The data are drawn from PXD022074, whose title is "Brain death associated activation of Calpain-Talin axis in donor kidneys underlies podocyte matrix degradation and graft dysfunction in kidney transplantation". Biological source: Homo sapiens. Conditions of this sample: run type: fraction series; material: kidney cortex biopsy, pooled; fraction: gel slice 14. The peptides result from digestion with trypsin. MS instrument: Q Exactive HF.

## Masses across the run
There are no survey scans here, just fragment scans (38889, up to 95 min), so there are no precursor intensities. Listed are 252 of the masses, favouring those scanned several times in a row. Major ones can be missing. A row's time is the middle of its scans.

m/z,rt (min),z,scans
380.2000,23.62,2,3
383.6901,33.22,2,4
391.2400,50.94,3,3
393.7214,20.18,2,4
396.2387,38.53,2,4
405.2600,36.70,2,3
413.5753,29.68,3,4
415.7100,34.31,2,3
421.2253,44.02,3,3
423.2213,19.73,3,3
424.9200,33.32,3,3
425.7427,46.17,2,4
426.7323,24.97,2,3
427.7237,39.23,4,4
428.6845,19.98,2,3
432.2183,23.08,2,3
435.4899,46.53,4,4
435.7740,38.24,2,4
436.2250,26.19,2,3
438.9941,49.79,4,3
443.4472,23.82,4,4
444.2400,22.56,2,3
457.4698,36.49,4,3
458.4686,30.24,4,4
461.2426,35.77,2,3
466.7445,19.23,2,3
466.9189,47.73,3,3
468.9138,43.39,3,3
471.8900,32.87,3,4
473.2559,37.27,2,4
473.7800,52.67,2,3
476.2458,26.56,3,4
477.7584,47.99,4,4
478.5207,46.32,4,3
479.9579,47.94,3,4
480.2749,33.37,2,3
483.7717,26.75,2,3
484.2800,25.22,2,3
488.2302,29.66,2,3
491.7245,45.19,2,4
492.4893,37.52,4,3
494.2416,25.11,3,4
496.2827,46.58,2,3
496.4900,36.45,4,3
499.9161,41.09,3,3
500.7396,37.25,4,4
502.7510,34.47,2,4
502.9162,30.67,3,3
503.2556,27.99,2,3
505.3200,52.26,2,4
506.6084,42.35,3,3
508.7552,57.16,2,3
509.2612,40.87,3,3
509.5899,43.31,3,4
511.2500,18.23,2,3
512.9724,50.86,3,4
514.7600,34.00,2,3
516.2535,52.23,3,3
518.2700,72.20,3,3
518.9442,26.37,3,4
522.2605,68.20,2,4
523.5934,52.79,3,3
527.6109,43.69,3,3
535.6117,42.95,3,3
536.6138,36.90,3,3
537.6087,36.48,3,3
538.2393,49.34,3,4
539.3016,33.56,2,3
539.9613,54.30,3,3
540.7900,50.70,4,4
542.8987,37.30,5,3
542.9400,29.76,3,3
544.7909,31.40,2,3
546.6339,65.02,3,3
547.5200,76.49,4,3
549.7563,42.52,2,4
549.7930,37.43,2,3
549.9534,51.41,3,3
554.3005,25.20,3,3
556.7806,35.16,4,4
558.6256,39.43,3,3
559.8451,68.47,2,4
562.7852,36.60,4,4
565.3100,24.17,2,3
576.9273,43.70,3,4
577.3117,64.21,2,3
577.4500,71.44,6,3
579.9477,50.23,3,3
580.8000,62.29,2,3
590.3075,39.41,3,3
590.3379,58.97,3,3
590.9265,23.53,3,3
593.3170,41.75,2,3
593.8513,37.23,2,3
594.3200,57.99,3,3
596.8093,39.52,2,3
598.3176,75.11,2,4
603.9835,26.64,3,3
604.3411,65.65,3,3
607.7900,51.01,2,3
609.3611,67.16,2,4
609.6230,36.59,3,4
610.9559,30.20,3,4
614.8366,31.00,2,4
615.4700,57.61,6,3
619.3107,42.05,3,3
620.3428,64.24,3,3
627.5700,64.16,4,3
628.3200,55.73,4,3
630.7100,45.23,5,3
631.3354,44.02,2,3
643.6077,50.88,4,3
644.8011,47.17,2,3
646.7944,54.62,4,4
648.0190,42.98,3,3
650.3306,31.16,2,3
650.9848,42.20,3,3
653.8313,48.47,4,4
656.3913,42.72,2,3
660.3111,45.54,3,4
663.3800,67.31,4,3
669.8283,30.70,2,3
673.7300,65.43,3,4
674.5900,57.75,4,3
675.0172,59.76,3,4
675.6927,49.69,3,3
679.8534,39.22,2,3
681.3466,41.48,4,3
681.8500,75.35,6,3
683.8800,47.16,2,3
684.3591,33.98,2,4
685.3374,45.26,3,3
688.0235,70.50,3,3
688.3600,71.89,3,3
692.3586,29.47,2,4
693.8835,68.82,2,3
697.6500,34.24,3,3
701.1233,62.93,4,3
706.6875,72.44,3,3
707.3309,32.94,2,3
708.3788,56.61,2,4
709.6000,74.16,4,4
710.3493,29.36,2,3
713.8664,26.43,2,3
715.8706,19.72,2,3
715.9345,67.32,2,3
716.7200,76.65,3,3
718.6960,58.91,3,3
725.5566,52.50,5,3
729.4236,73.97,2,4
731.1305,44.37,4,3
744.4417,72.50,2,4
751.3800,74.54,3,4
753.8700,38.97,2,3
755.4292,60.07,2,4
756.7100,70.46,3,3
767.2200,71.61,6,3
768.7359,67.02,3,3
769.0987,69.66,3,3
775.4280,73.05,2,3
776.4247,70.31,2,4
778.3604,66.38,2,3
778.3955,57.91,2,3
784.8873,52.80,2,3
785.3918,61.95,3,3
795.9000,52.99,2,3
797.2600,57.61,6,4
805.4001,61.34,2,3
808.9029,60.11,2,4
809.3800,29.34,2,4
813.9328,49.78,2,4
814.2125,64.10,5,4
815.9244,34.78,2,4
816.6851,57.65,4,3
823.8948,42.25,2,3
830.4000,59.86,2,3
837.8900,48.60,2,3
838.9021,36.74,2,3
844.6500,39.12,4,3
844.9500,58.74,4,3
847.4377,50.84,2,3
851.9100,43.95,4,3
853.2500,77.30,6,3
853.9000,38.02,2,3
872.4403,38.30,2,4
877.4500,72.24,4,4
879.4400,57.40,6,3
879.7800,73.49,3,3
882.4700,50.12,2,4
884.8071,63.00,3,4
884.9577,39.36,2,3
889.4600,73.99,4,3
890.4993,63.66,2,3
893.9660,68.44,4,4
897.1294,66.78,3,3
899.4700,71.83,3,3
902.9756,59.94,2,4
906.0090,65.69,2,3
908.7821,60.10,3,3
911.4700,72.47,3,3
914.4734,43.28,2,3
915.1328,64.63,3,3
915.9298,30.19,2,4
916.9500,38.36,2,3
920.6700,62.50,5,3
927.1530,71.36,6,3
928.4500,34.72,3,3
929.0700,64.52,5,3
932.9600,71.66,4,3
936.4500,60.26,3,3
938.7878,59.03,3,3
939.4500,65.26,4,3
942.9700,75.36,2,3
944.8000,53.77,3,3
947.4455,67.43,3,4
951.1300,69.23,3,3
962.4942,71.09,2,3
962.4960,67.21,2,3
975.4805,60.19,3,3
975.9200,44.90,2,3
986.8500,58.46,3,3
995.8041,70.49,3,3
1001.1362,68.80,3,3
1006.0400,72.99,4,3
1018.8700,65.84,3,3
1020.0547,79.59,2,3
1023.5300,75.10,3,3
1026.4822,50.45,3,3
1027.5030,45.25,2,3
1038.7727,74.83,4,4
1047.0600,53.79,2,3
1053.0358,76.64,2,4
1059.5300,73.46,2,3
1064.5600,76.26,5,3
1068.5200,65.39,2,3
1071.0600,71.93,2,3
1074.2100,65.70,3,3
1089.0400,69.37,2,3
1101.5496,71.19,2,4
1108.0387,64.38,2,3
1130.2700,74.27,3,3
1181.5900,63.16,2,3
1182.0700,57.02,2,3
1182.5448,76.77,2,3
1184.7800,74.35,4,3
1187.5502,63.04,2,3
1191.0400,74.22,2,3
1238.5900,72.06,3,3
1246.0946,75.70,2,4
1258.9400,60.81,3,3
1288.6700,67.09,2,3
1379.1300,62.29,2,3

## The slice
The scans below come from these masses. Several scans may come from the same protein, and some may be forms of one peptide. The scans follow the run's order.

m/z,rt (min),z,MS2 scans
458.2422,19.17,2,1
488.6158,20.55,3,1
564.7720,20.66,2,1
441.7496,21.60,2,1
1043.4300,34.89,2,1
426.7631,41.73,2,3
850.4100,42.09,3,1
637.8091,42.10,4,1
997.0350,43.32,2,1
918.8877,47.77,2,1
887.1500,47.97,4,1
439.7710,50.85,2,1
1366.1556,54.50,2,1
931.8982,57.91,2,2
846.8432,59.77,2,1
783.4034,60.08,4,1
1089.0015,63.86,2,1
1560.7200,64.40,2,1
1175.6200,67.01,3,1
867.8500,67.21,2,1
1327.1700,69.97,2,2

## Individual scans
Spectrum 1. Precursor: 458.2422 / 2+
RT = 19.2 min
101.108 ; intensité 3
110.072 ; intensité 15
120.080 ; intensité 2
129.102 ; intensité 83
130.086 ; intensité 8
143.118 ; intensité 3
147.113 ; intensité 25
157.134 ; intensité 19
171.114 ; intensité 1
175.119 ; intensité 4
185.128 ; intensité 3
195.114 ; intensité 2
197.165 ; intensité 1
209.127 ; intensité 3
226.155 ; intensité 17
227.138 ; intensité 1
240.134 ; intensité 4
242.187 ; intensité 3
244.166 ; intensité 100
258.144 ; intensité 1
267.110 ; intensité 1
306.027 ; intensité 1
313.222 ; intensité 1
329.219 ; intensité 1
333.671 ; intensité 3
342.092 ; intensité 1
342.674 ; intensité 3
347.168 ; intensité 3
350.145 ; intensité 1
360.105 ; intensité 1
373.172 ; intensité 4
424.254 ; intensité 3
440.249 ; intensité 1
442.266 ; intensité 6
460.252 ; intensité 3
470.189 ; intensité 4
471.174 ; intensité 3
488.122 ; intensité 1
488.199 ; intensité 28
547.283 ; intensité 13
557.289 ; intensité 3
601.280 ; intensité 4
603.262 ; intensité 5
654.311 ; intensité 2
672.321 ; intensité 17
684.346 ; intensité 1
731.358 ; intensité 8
Annotation:
mz,ion
147.113,y1 +K
244.166,y2 +P
603.262,y5 +EDD
731.358,y6 +K
185.128,b2 +AL
313.222,b3 +K
442.266,b4 +E
557.289,b5 +D
672.321,b6 +D
129.102,y1-H2O
130.086,y1-NH3
226.155,y2-H2O
227.138,y2-NH3
424.254,b4-H2O
654.311,b6-H2O
157.134,a2
240.134,int(KE-H2O)
242.187,int(LK)
258.144,int(KE)
342.092,int(EDD-H2O)
360.105,int(EDD)
373.172,int(KED)
488.199,int(KEDD)
101.108,immonium K
Best candidate: ALKEDDPK - 99%
Protein: COP9 signalosome complex subunit 2 (COPS2, P61201)

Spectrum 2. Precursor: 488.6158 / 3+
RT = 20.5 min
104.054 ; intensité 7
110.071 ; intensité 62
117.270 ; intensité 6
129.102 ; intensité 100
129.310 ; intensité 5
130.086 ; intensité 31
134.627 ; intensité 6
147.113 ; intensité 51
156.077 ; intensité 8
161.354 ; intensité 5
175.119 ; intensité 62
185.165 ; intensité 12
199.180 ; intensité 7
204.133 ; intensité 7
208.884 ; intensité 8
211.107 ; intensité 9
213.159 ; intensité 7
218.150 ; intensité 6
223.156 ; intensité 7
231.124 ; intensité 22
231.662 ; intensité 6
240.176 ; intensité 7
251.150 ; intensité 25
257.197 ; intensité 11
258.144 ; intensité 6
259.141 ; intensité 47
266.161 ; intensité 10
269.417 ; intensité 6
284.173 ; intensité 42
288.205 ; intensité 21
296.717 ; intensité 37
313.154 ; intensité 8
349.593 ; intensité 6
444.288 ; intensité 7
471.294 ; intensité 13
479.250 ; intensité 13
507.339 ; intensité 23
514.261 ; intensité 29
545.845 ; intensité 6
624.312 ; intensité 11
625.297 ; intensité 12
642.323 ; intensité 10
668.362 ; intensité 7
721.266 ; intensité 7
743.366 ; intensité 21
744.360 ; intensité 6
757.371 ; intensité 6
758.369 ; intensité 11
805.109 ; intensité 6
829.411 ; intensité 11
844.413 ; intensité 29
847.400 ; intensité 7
Annotation:
mz,ion
147.113,y1 +K
284.173,y2 +H
514.261,y4 +TE
642.323,y5 +Q
743.366,y6 +T
844.413,y7 +T
479.250,y8++ +I
668.362,y11++ +KHL
257.197,b2 +KK
129.102,b2++
507.339,b4 +HL
130.086,y1-NH3
266.161,y2-H2O
624.312,y5-H2O
625.297,y5-NH3
313.154,y5-NH3++
223.156,int(HL-CO)
251.150,int(HL)
110.071,immonium H
Best candidate: KKHLITTQTEHK - 99%
Protein: Cysteine desulfurase (NFS1, Q9Y697)

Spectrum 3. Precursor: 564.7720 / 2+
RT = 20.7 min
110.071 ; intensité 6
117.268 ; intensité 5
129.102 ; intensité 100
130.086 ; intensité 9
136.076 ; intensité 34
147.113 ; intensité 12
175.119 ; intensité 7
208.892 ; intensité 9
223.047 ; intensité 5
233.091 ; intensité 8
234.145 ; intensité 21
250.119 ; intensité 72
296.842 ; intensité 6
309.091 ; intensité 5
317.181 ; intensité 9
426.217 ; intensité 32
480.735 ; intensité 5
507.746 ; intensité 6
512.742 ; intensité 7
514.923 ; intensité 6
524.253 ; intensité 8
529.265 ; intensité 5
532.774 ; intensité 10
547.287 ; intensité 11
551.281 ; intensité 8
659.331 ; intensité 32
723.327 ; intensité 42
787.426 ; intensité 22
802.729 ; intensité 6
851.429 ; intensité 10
Annotation:
mz,ion
147.113,y1 +K
234.145,y2 +S
551.281,y5 +VAM[Oxidation]
723.327,y7 +GD
851.429,y8 +K
426.217,y8++
507.746,y9++ +Y
129.102,y1-H2O
130.086,y1-NH3
317.181,y3-CH4SO
659.331,y7-CH4SO
787.426,y8-CH4SO
250.119,a2
532.774,precursor-CH4SO++
136.076,immonium Y
Best candidate: NYKGDVAM[Oxidation]SK - 99%
Protein: AP-1 complex subunit mu-2 (AP1M2, Q9Y6Q5)

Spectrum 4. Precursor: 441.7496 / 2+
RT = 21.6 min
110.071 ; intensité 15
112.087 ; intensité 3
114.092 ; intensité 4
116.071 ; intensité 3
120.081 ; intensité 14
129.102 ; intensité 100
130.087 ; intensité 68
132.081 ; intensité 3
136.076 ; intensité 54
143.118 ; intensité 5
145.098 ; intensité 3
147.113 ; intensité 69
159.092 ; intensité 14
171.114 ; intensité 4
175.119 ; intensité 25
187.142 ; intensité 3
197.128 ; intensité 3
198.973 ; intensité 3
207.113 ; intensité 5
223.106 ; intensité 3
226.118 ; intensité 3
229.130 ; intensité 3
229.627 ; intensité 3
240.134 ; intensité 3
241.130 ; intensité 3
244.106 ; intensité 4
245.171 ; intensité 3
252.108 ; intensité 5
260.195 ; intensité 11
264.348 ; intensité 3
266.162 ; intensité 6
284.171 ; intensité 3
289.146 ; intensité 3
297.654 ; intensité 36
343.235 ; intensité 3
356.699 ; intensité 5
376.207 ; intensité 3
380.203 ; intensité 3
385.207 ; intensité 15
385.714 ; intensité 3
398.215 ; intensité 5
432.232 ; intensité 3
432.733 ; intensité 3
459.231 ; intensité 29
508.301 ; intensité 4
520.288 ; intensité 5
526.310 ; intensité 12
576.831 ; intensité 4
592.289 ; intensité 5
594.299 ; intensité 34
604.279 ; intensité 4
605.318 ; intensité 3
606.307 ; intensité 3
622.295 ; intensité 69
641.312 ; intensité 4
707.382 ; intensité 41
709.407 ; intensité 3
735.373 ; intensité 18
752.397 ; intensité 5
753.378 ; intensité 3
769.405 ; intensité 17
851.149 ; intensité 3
Annotation:
mz,ion
147.113,y1 +K
284.171,y2 +H
398.215,y3 +N
526.310,y4 +K
356.699,y5++ +W
769.405,y6 +G
385.207,y6++
171.114,b2 +IG
129.102,y1-H2O
130.087,y1-NH3
266.162,y2-H2O
380.203,y3-H2O
508.301,y4-H2O
752.397,y6-NH3
143.118,a2
110.071,immonium H
159.092,immonium W
Best candidate: IGWKNHK - 99%
Protein: Sterol carrier protein 2 (SCP2, P22307)

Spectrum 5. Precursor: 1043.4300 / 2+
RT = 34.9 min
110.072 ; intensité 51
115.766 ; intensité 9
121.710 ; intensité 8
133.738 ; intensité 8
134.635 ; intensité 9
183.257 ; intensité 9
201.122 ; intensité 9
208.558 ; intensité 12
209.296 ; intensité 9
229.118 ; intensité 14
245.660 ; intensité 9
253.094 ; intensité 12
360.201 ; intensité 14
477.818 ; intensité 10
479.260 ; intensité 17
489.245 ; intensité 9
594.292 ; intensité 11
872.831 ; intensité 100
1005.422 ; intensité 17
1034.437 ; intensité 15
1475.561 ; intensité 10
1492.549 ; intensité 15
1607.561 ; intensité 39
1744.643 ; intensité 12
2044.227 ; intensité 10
Annotation:
mz,ion
360.201,y3 +GQR
489.245,y4 +E
1005.422,y8
1492.549,y12
1744.643,y14 +HD
872.831,y14++
229.118,b2 +DL
479.260,b4 +IH
594.292,b5 +D
1475.561,y12-NH3
201.122,a2
1034.437,precursor-H2O++
253.094,int(HD)
110.072,immonium H
Best candidate: DLIHDQDEDEEEEEGQR - 90%
Protein: NSFL1 cofactor p47 (NSFL1C, Q9UNZ2)

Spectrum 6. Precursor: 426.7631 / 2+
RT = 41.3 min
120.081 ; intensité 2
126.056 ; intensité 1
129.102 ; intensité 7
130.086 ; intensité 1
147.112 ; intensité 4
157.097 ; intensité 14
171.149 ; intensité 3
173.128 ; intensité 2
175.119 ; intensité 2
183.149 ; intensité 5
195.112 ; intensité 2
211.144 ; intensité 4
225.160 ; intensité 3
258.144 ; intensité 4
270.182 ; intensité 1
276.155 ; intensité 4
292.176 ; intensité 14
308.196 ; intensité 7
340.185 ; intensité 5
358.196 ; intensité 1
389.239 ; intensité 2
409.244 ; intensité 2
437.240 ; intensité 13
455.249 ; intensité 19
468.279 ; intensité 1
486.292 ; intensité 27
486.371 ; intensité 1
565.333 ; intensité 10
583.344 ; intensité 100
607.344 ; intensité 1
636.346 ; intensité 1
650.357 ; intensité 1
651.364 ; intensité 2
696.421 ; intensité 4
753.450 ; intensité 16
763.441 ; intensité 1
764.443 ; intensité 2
Annotation:
mz,ion
147.112,y1 +K
276.155,y2 +E
389.239,y3 +L
486.292,y4 +P
583.344,y5 +P
292.176,y5++
753.450,y7 +GL
157.097,b2 +VG
270.182,b3 +L
130.086,y1-NH3
258.144,y2-H2O
468.279,y4-H2O
565.333,y5-H2O
129.102,a2
183.149,int(LP-CO)
195.112,int(PP)
211.144,int(LP)
308.196,int(LPP)
340.185,int(PLE)
437.240,int(PPLE)
Best candidate: VGLPPLEK - 99%
Protein: Trifunctional enzyme subunit beta, mitochondrial (HADHB, P55084)

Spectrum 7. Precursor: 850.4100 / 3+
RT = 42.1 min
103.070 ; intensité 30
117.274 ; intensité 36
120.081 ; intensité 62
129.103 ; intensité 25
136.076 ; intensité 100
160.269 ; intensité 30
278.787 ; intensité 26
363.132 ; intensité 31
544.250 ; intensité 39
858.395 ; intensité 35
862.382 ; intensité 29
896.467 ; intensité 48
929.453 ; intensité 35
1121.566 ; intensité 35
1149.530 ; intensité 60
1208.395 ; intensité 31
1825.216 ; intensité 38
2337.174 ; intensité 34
Annotation:
mz,ion
544.250,y4
929.453,y8
1149.530,y10 +GY
896.467,b9
1121.566,b11 +PQ
129.103,y1-H2O
120.081,immonium F
136.076,immonium Y
Best candidate: YGLSAHPVAPQMFGYAGKEHMEK with an M+1 precursor - 60% / another sequence or form - 40%
Protein: Sterol carrier protein 2 (SCP2, P22307), if the peptide is right

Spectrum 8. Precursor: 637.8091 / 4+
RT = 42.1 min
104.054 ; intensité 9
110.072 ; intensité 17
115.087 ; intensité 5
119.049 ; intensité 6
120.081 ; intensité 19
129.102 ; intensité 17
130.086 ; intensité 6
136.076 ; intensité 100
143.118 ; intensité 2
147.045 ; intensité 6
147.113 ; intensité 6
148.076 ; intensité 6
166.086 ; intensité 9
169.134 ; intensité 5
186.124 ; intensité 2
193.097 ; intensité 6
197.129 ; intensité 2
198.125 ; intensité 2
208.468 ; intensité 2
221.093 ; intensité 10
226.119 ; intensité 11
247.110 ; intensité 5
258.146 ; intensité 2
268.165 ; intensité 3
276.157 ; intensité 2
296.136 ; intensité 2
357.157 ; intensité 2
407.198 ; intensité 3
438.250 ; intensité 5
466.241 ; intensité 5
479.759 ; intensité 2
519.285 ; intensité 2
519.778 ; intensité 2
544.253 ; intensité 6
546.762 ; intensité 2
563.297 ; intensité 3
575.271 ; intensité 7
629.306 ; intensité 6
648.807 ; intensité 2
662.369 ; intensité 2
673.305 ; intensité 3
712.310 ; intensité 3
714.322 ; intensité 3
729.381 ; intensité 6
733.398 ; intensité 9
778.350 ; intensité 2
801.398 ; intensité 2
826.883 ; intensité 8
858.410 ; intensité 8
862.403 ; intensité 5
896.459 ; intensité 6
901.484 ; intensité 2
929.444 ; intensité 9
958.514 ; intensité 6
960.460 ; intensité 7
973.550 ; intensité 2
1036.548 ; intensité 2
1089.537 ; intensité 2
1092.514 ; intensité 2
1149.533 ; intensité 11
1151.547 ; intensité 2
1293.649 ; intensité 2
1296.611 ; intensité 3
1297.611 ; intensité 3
Annotation:
mz,ion
147.113,y1 +K
276.157,y2 +E
407.198,y3 +M
544.253,y4 +H
673.305,y5 +E
801.398,y6 +K
858.410,y7 +G
929.444,y8 +A
1092.514,y9 +Y
546.762,y9++
1149.533,y10 +G
575.271,y10++
1296.611,y11 +F
648.807,y11++
714.322,y12++ +M
778.350,y13++ +Q
826.883,y14++ +P
862.403,y15++ +A
960.460,y17++ +PV
221.093,b2 +YG
629.306,b6
896.459,b9 +PVA
129.102,y1-H2O
130.086,y1-NH3
258.146,y2-H2O
193.097,a2
169.134,int(PV-CO)
186.124,int(GK)
197.129,int(PV)
198.125,int(PQ-CO)
226.119,int(PQ)
268.165,int(PVA)
296.136,int(SAH)
357.157,int(PQM)
104.054,immonium M
110.072,immonium H
120.081,immonium F
136.076,immonium Y
1297.611,y11 isotope
Best candidate: YGLSAHPVAPQMFGYAGKEHMEK - 99%
Protein: Sterol carrier protein 2 (SCP2, P22307)

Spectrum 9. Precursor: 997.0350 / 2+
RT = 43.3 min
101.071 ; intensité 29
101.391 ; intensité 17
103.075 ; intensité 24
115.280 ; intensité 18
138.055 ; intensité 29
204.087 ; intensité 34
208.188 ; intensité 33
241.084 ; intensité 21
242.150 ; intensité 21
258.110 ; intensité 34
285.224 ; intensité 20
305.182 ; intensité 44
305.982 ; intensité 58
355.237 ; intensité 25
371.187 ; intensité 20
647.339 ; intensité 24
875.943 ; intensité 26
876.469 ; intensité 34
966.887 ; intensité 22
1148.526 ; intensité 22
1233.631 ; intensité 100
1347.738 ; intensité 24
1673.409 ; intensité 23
Annotation:
mz,ion
305.182,y3 +TGK
876.469,y8
1233.631,y11 +TQQ
355.237,b3 +ILQ
647.339,b5 +EY
101.071,immonium Q
Best candidate: ILQEYITQQSNKLETGK - 90%
Protein: AP-1 complex subunit mu-2 (AP1M2, Q9Y6Q5)

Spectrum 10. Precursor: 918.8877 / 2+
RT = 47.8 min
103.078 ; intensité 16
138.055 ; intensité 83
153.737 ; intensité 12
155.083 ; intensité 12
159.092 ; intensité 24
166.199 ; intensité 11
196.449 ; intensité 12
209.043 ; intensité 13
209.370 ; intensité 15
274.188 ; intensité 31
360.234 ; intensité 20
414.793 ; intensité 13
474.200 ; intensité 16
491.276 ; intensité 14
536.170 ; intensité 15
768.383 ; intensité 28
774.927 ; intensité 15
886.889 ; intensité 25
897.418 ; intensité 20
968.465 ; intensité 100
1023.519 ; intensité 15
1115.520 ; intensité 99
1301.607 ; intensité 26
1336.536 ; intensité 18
Annotation:
mz,ion
360.234,y3 +GRK
491.276,y4 +M
768.383,y6 +NY
897.418,y7 +E
968.465,y8 +A
1115.520,y9 +F
1301.607,y10 +W
536.170,b5
155.083,b2-CH4SO
886.889,precursor-CH4SO++
159.092,immonium W
Best candidate: AM[Oxidation]DSDWFAENYMGRK - 99%
Protein: Trifunctional enzyme subunit beta, mitochondrial (HADHB, P55084)

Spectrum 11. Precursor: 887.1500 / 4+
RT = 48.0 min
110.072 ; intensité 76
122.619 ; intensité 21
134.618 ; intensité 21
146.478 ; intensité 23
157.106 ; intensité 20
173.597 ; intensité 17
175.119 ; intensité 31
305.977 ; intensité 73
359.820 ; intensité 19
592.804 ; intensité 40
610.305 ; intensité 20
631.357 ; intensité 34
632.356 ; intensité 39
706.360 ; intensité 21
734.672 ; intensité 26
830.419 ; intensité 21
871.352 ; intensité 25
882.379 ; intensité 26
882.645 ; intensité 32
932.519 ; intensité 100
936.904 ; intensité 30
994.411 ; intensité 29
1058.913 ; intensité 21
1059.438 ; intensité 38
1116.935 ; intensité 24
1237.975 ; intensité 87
Annotation:
mz,ion
175.119,y1 +R
936.904,y16++
994.411,y17++ +D
1237.975,y21++
871.352,y22+++ +H
706.360,b6
932.519,b8 +LI
592.804,b10++ +HD
882.379,precursor-NH3++++
110.072,immonium H
Best candidate: VTSFRDLIHDQDEDEEEEEGQRFYAGGSER with an M+2 precursor - 60% / another sequence or form - 40%
Protein: NSFL1 cofactor p47 (NSFL1C, Q9UNZ2), if the peptide is right

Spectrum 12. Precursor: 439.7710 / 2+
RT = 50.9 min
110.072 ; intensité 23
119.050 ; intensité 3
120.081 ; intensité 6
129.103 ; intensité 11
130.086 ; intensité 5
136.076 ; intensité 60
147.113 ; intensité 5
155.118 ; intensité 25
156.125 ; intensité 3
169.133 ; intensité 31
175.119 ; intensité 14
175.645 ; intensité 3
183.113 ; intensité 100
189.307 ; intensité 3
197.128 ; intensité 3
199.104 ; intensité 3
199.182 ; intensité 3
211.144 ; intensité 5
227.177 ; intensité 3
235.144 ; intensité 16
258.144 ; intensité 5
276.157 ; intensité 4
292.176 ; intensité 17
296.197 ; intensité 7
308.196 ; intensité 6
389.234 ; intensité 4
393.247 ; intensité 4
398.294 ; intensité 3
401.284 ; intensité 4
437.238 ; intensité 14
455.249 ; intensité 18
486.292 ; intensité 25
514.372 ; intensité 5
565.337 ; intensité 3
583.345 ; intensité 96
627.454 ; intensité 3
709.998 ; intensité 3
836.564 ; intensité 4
Against scan 6, the neutral mass is about 26.02 Da heavier. Recurring here: scan 6's y1, y2, y4, y5 and y5++. Shifted by that mass: scan 6's b2 to 183.113, b3 to 296.197.
Annotation:
mz,ion
147.113,y1 +K
276.157,y2 +E
486.292,y4 +PL
583.345,y5 +P
292.176,y5++
183.113,b2 +[Delta:H(2)C(2)]-VG
296.197,b3 +L
393.247,b4 +P
129.103,y1-H2O
130.086,y1-NH3
258.144,y2-H2O
565.337,y5-H2O
155.118,a2
211.144,int(LP)
308.196,int(LPP)
437.238,int(PPLE)
Best candidate: [Delta:H(2)C(2)]-VGLPPLEK - 85% / another sequence or form - 15%
Protein: Trifunctional enzyme subunit beta, mitochondrial (HADHB, P55084)

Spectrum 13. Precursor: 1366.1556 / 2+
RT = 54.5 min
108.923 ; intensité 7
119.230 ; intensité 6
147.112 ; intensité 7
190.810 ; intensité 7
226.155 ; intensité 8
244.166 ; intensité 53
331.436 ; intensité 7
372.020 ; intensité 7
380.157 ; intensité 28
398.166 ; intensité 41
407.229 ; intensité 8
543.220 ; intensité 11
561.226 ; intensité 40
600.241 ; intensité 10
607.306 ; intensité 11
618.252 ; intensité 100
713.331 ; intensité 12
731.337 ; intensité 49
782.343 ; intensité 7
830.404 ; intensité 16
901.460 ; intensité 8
Annotation:
mz,ion
147.112,y1 +K
244.166,y2 +P
407.229,y3 +Y
607.306,y5 +EA
398.166,b4
561.226,b5 +Y
618.252,b6 +G
731.337,b7 +L
830.404,b8 +V
226.155,y2-H2O
380.157,b4-H2O
543.220,b5-H2O
600.241,b6-H2O
713.331,b7-H2O
Best candidate: [Delta:H(2)C(2)]-EGGQYGLVAAC[Carbamidomethyl]AAGGQGHAMIVEAYPK - 40% / another sequence or form - 60%
Protein: Trifunctional enzyme subunit beta, mitochondrial (HADHB, P55084), if the peptide is right

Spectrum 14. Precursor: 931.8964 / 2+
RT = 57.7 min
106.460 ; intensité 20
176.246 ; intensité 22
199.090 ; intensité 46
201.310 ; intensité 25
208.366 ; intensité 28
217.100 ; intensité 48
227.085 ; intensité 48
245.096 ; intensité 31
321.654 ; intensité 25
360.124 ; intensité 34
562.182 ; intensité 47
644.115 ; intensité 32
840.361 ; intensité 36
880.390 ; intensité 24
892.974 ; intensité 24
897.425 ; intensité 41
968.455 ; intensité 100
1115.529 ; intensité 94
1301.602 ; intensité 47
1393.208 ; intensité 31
Annotation:
mz,ion
897.425,y7
968.455,y8 +A
1115.529,y9 +F
1301.602,y10 +W
245.096,b2 +[Delta:H(2)C(2)]-AM[Oxidation]
360.124,b3 +D
562.182,b5 +SD
880.390,y7-NH3
227.085,b2-H2O
217.100,a2
Best candidate: [Delta:H(2)C(2)]-AM[Oxidation]DSDWFAENYMGRK - 40% / another sequence or form - 60%
Protein: Trifunctional enzyme subunit beta, mitochondrial (HADHB, P55084), if the peptide is right

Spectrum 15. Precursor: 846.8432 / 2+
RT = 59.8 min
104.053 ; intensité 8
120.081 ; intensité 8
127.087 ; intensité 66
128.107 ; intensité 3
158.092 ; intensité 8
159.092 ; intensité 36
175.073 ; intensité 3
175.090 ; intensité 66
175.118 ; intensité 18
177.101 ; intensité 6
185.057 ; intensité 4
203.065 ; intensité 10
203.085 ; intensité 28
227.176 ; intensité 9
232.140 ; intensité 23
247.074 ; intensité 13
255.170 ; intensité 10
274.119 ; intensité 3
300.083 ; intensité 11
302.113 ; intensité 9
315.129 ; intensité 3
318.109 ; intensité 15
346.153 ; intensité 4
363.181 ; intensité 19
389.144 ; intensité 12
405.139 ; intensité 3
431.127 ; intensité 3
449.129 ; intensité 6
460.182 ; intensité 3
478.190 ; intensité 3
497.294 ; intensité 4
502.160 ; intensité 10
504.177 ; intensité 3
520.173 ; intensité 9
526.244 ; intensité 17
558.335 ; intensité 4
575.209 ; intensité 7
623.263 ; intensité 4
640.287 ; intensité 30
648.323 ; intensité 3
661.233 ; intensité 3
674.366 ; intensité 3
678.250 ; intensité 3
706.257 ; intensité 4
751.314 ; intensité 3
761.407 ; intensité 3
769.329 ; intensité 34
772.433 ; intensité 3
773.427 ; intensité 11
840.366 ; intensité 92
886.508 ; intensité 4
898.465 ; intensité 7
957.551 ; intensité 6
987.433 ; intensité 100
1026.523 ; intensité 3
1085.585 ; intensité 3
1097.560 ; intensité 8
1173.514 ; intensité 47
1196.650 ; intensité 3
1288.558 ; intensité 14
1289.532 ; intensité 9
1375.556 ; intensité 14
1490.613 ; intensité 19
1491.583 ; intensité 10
Annotation:
mz,ion
175.118,y1 +R
232.140,y2 +G
363.181,y3 +M
526.244,y4 +Y
640.287,y5 +N
769.329,y6 +E
840.366,y7 +A
987.433,y8 +F
1173.514,y9 +W
1490.613,y12 +DSD
203.085,b2 +AM
318.109,b3 +D
405.139,b4 +S
520.173,b5 +D
706.257,b6 +W
158.092,y1-NH3
346.153,y3-NH3
623.263,y5-NH3
751.314,y6-H2O
502.160,b5-H2O
175.090,a2
175.073,int(DS-CO)
185.057,int(DS-H2O)
203.065,int(DS)
247.074,int(MD)
274.119,int(DW-CO)
302.113,int(DW)
315.129,int(AEN)
389.144,int(SDW)
478.190,int(AENY)
104.053,immonium M
120.081,immonium F
159.092,immonium W
Best candidate: AMDSDWFAENYMGR - 99%
Protein: Trifunctional enzyme subunit beta, mitochondrial (HADHB, P55084)

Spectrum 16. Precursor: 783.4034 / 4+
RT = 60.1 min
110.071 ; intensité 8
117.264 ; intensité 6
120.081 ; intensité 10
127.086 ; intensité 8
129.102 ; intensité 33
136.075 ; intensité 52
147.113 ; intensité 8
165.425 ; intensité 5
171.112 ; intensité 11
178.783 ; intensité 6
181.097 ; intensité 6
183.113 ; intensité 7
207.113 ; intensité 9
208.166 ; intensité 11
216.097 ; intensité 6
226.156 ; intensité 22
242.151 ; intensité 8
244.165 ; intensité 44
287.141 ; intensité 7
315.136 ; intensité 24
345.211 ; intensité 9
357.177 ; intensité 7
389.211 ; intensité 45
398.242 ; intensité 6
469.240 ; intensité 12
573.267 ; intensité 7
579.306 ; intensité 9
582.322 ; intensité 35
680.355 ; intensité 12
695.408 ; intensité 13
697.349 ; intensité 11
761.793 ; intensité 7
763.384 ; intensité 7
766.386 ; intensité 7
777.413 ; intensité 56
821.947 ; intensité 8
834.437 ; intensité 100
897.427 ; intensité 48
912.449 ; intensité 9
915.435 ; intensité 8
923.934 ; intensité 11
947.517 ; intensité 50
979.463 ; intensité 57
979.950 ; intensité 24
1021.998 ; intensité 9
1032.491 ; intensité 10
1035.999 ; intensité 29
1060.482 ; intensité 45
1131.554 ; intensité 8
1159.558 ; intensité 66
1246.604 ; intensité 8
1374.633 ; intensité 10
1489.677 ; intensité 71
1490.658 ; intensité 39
Annotation:
mz,ion
147.113,y1 +K
244.165,y2 +P
345.211,y3 +T
579.306,y5 +YA
680.355,y6 +T
777.413,y7 +P
389.211,y7++
834.437,y8 +G
947.517,y9 +L
766.386,b6
897.427,b7 +M
1060.482,b8 +Y
1159.558,b9 +V
1246.604,b10 +S
1374.633,b11 +Q
1489.677,b12 +D
915.435,b15++ +PKD
979.463,b16++ +Q
1035.999,b17++ +L
129.102,y1-H2O
226.156,y2-H2O
398.242,y4-H2O
207.113,a2
1032.491,a8
171.112,int(LG)
216.097,int(SQ)
242.151,int(QL)
357.177,int(DQL)
469.240,int(QDPK)
582.322,int(PKDQL)
695.408,int(PKDQLL)
120.081,immonium F
136.075,immonium Y
Best candidate: AYLRDFMYVSQDPKDQLLLGPTYATPK - 99%
Protein: Trifunctional enzyme subunit beta, mitochondrial (HADHB, P55084)

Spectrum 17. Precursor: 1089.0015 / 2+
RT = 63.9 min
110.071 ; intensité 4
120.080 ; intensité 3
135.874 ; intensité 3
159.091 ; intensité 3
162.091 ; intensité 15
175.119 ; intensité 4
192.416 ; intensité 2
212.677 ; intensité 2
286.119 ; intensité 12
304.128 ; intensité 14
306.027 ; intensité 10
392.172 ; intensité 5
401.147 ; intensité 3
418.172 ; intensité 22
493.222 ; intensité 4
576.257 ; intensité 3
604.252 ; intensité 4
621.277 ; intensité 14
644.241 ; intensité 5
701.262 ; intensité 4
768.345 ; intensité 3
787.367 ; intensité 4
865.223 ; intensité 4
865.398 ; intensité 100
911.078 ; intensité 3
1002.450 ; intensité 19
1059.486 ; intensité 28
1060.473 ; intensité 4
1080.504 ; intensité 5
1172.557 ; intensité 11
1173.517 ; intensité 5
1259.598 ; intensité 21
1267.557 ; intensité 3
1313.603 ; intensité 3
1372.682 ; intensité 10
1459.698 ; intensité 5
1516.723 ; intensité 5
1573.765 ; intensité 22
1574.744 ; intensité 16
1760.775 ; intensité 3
Annotation:
mz,ion
175.119,y1 +R
392.172,y3 +GC[Carbamidomethyl]
493.222,y4 +T
621.277,y6 +GA
768.345,y7 +F
865.398,y8 +P
1002.450,y9 +H
1059.486,y10 +G
1172.557,y11 +L
1259.598,y12 +S
1372.682,y13 +L
1459.698,y14 +S
1516.723,y15 +G
1573.765,y16 +G
787.367,y16++
304.128,b2 +[Acetyl]-FN
418.172,b3 +N
604.252,b4 +W
286.119,b2-H2O
401.147,b3-NH3
644.241,b5-NH3
701.262,b6-NH3
162.091,a1
576.257,a4
1080.504,precursor-NH3++
110.071,immonium H
120.080,immonium F
159.091,immonium W
Best candidate: [Acetyl]-FNNWGGSLSLGHPFGATGC[Carbamidomethyl]R - 70% / another sequence or form - 30%
Protein: Trifunctional enzyme subunit beta, mitochondrial (HADHB, P55084), if the peptide is right

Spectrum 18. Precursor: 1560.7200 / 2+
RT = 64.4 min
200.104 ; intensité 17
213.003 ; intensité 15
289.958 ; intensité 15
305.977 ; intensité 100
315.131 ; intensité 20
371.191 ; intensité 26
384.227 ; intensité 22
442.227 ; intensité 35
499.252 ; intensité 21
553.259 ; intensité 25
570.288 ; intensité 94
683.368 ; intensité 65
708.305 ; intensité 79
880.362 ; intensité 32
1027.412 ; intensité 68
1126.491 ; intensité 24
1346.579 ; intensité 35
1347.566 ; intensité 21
Annotation:
mz,ion
708.305,y6
880.362,y8 +GD
1027.412,y9 +F
1126.491,y10 +V
1346.579,y12 +GY
371.191,b4
442.227,b5 +A
570.288,b6 +Q
683.368,b7 +I
553.259,b6-NH3
200.104,int(AQ)
315.131,int(DAQ)
Best candidate: ALADAQIPYSAVDQAC[Carbamidomethyl]VGYVFGDSTC[Carbamidomethyl]GQR with an M+1 precursor - 85% / another sequence or form - 15%
Protein: Sterol carrier protein 2 (SCP2, P22307)

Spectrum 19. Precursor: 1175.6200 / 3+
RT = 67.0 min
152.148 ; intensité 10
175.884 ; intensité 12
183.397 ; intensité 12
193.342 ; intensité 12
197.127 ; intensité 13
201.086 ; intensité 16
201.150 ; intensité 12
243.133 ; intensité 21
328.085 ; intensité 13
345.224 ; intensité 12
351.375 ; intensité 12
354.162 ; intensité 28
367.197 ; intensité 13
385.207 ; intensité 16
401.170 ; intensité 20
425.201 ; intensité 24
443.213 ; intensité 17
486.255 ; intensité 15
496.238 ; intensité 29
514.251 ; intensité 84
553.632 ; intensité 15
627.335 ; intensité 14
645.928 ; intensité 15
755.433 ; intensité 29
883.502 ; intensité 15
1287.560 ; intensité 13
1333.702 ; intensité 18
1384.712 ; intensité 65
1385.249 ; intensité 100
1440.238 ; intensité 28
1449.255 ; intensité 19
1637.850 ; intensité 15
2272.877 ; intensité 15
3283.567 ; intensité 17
Annotation:
mz,ion
345.224,y3 +IGR
755.433,y7
883.502,y8 +Q
243.133,b2 +EL
443.213,b4 +EA
514.251,b5 +A
627.335,b6 +I
1384.712,b26++
1440.238,y27-NH3++
354.162,b3-H2O
425.201,b4-H2O
496.238,b5-H2O
1637.850,b31-NH3++
486.255,a5
201.086,int(EA)
385.207,int(LEAA)
401.170,int(PDTS)
Best candidate: ELEAAIQPDTSLVSVMTVNN[Deamidated]EIGVKQPIAEIGR with an M+2 precursor - 30% / ELEAAIQPDTSLVSVMTVN[Deamidated]NEIGVKQPIAEIGR with an M+2 precursor - 25% / another sequence or form - 45%
Protein: Cysteine desulfurase (NFS1, Q9Y697), if the peptide is right

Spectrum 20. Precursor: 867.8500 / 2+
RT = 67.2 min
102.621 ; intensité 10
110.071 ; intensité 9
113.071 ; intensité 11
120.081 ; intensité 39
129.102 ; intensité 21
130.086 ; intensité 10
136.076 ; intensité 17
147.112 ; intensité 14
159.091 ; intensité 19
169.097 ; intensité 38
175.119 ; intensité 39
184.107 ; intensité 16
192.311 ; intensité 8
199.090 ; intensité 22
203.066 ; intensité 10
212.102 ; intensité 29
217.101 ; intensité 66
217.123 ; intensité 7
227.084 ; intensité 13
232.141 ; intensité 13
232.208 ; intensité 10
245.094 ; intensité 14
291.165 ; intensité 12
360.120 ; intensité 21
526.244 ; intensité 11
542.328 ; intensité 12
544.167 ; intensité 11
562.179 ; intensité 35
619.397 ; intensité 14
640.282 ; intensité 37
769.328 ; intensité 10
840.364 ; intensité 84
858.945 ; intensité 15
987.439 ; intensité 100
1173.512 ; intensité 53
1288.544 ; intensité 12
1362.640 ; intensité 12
Relative to scan 15, this peptide measures about 42.01 Da heavier. Recurring here: that scan's y1, y2, y4, y5, y6, y7, y8 and y9. Shifted by that mass: that scan's b2 to 245.094, b3 to 360.120, b5 to 562.179.
Annotation:
mz,ion
175.119,y1 +R
232.141,y2 +G
526.244,y4 +YM
640.282,y5 +N
769.328,y6 +E
840.364,y7 +A
987.439,y8 +F
1173.512,y9 +W
1288.544,y10 +D
245.094,b2 +[Delta:H(2)C(2)]-AM[Oxidation]
360.120,b3 +D
562.179,b5 +SD
227.084,b2-H2O
544.167,b5-H2O
217.101,a2
203.066,int(DS)
120.081,immonium F
136.076,immonium Y
159.091,immonium W
Best candidate: [Delta:H(2)C(2)]-AM[Oxidation]DSDWFAENYMGR - 90%
Protein: Trifunctional enzyme subunit beta, mitochondrial (HADHB, P55084)

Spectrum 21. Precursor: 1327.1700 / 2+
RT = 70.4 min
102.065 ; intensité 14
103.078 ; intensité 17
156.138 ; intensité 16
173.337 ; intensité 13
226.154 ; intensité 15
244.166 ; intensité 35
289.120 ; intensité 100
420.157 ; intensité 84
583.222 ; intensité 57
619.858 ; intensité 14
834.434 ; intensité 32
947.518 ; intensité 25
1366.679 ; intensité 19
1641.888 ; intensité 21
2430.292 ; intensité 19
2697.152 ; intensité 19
Annotation:
mz,ion
244.166,y2 +PK
834.434,y8
947.518,y9 +L
289.120,b2 +[Delta:H(2)C(2)]-DF
420.157,b3 +M
583.222,b4 +Y
226.154,y2-H2O
Best candidate: [Delta:H(2)C(2)]-DFMYVSQDPKDQLLLGPTYATPK - 40% / another sequence or form - 60%
Protein: Trifunctional enzyme subunit beta, mitochondrial (HADHB, P55084), if the peptide is right

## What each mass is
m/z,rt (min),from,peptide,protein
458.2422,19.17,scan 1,ALKEDDPK,COPS2
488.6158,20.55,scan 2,KKHLITTQTEHK,NFS1
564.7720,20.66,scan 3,NYKGDVAM[Oxidation]SK,AP1M2
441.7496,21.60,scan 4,IGWKNHK,SCP2
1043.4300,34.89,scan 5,DLIHDQDEDEEEEEGQR,NSFL1C
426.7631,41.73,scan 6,VGLPPLEK,HADHB
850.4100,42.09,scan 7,YGLSAHPVAPQMFGYAGKEHMEK with an M+1 precursor (uncertain),"SCP2, if the peptide is right"
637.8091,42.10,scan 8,YGLSAHPVAPQMFGYAGKEHMEK,SCP2
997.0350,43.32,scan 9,ILQEYITQQSNKLETGK,AP1M2
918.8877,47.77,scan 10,AM[Oxidation]DSDWFAENYMGRK,HADHB
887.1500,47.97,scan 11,VTSFRDLIHDQDEDEEEEEGQRFYAGGSER with an M+2 precursor (uncertain),"NSFL1C, if the peptide is right"
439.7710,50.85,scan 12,[Delta:H(2)C(2)]-VGLPPLEK,HADHB
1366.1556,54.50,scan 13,[Delta:H(2)C(2)]-EGGQYGLVAAC[Carbamidomethyl]AAGGQGHAMIVEAYPK (only a guess),"HADHB, if the peptide is right"
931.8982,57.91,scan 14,[Delta:H(2)C(2)]-AM[Oxidation]DSDWFAENYMGRK (only a guess),"HADHB, if the peptide is right"
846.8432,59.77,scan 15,AMDSDWFAENYMGR,HADHB
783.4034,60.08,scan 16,AYLRDFMYVSQDPKDQLLLGPTYATPK,HADHB
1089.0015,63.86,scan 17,[Acetyl]-FNNWGGSLSLGHPFGATGC[Carbamidomethyl]R (uncertain),"HADHB, if the peptide is right"
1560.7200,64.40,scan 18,ALADAQIPYSAVDQAC[Carbamidomethyl]VGYVFGDSTC[Carbamidomethyl]GQR with an M+1 precursor,SCP2
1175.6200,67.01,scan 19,ELEAAIQPDTSLVSVMTVNN[Deamidated]EIGVKQPIAEIGR with an M+2 precursor (only a guess),"NFS1, if the peptide is right"
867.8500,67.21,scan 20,[Delta:H(2)C(2)]-AM[Oxidation]DSDWFAENYMGR,HADHB
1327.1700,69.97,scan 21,[Delta:H(2)C(2)]-DFMYVSQDPKDQLLLGPTYATPK (only a guess),"HADHB, if the peptide is right"

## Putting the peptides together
- Scans 3 and 9: 2 peptides of AP-1 complex subunit mu-2 (AP1M2, Q9Y6Q5). These scans cover residues 20-29 and 130-146 of its 423 residues.
- Scans 4, 8 and 18: 3 peptides of Sterol carrier protein 2 (SCP2, P22307). These scans cover residues 46-74, 151-173 and 184-190 of its 547 residues. Scan 7 may belong here too.
- Scans 6, 10, 12, 15, 16 and 20: 4 peptides of Trifunctional enzyme subunit beta, mitochondrial (HADHB, P55084). These scans cover residues 335-361, 392-406 and 409-416 of its 474 residues. Scans 13, 14, 17 and 21 may belong here too.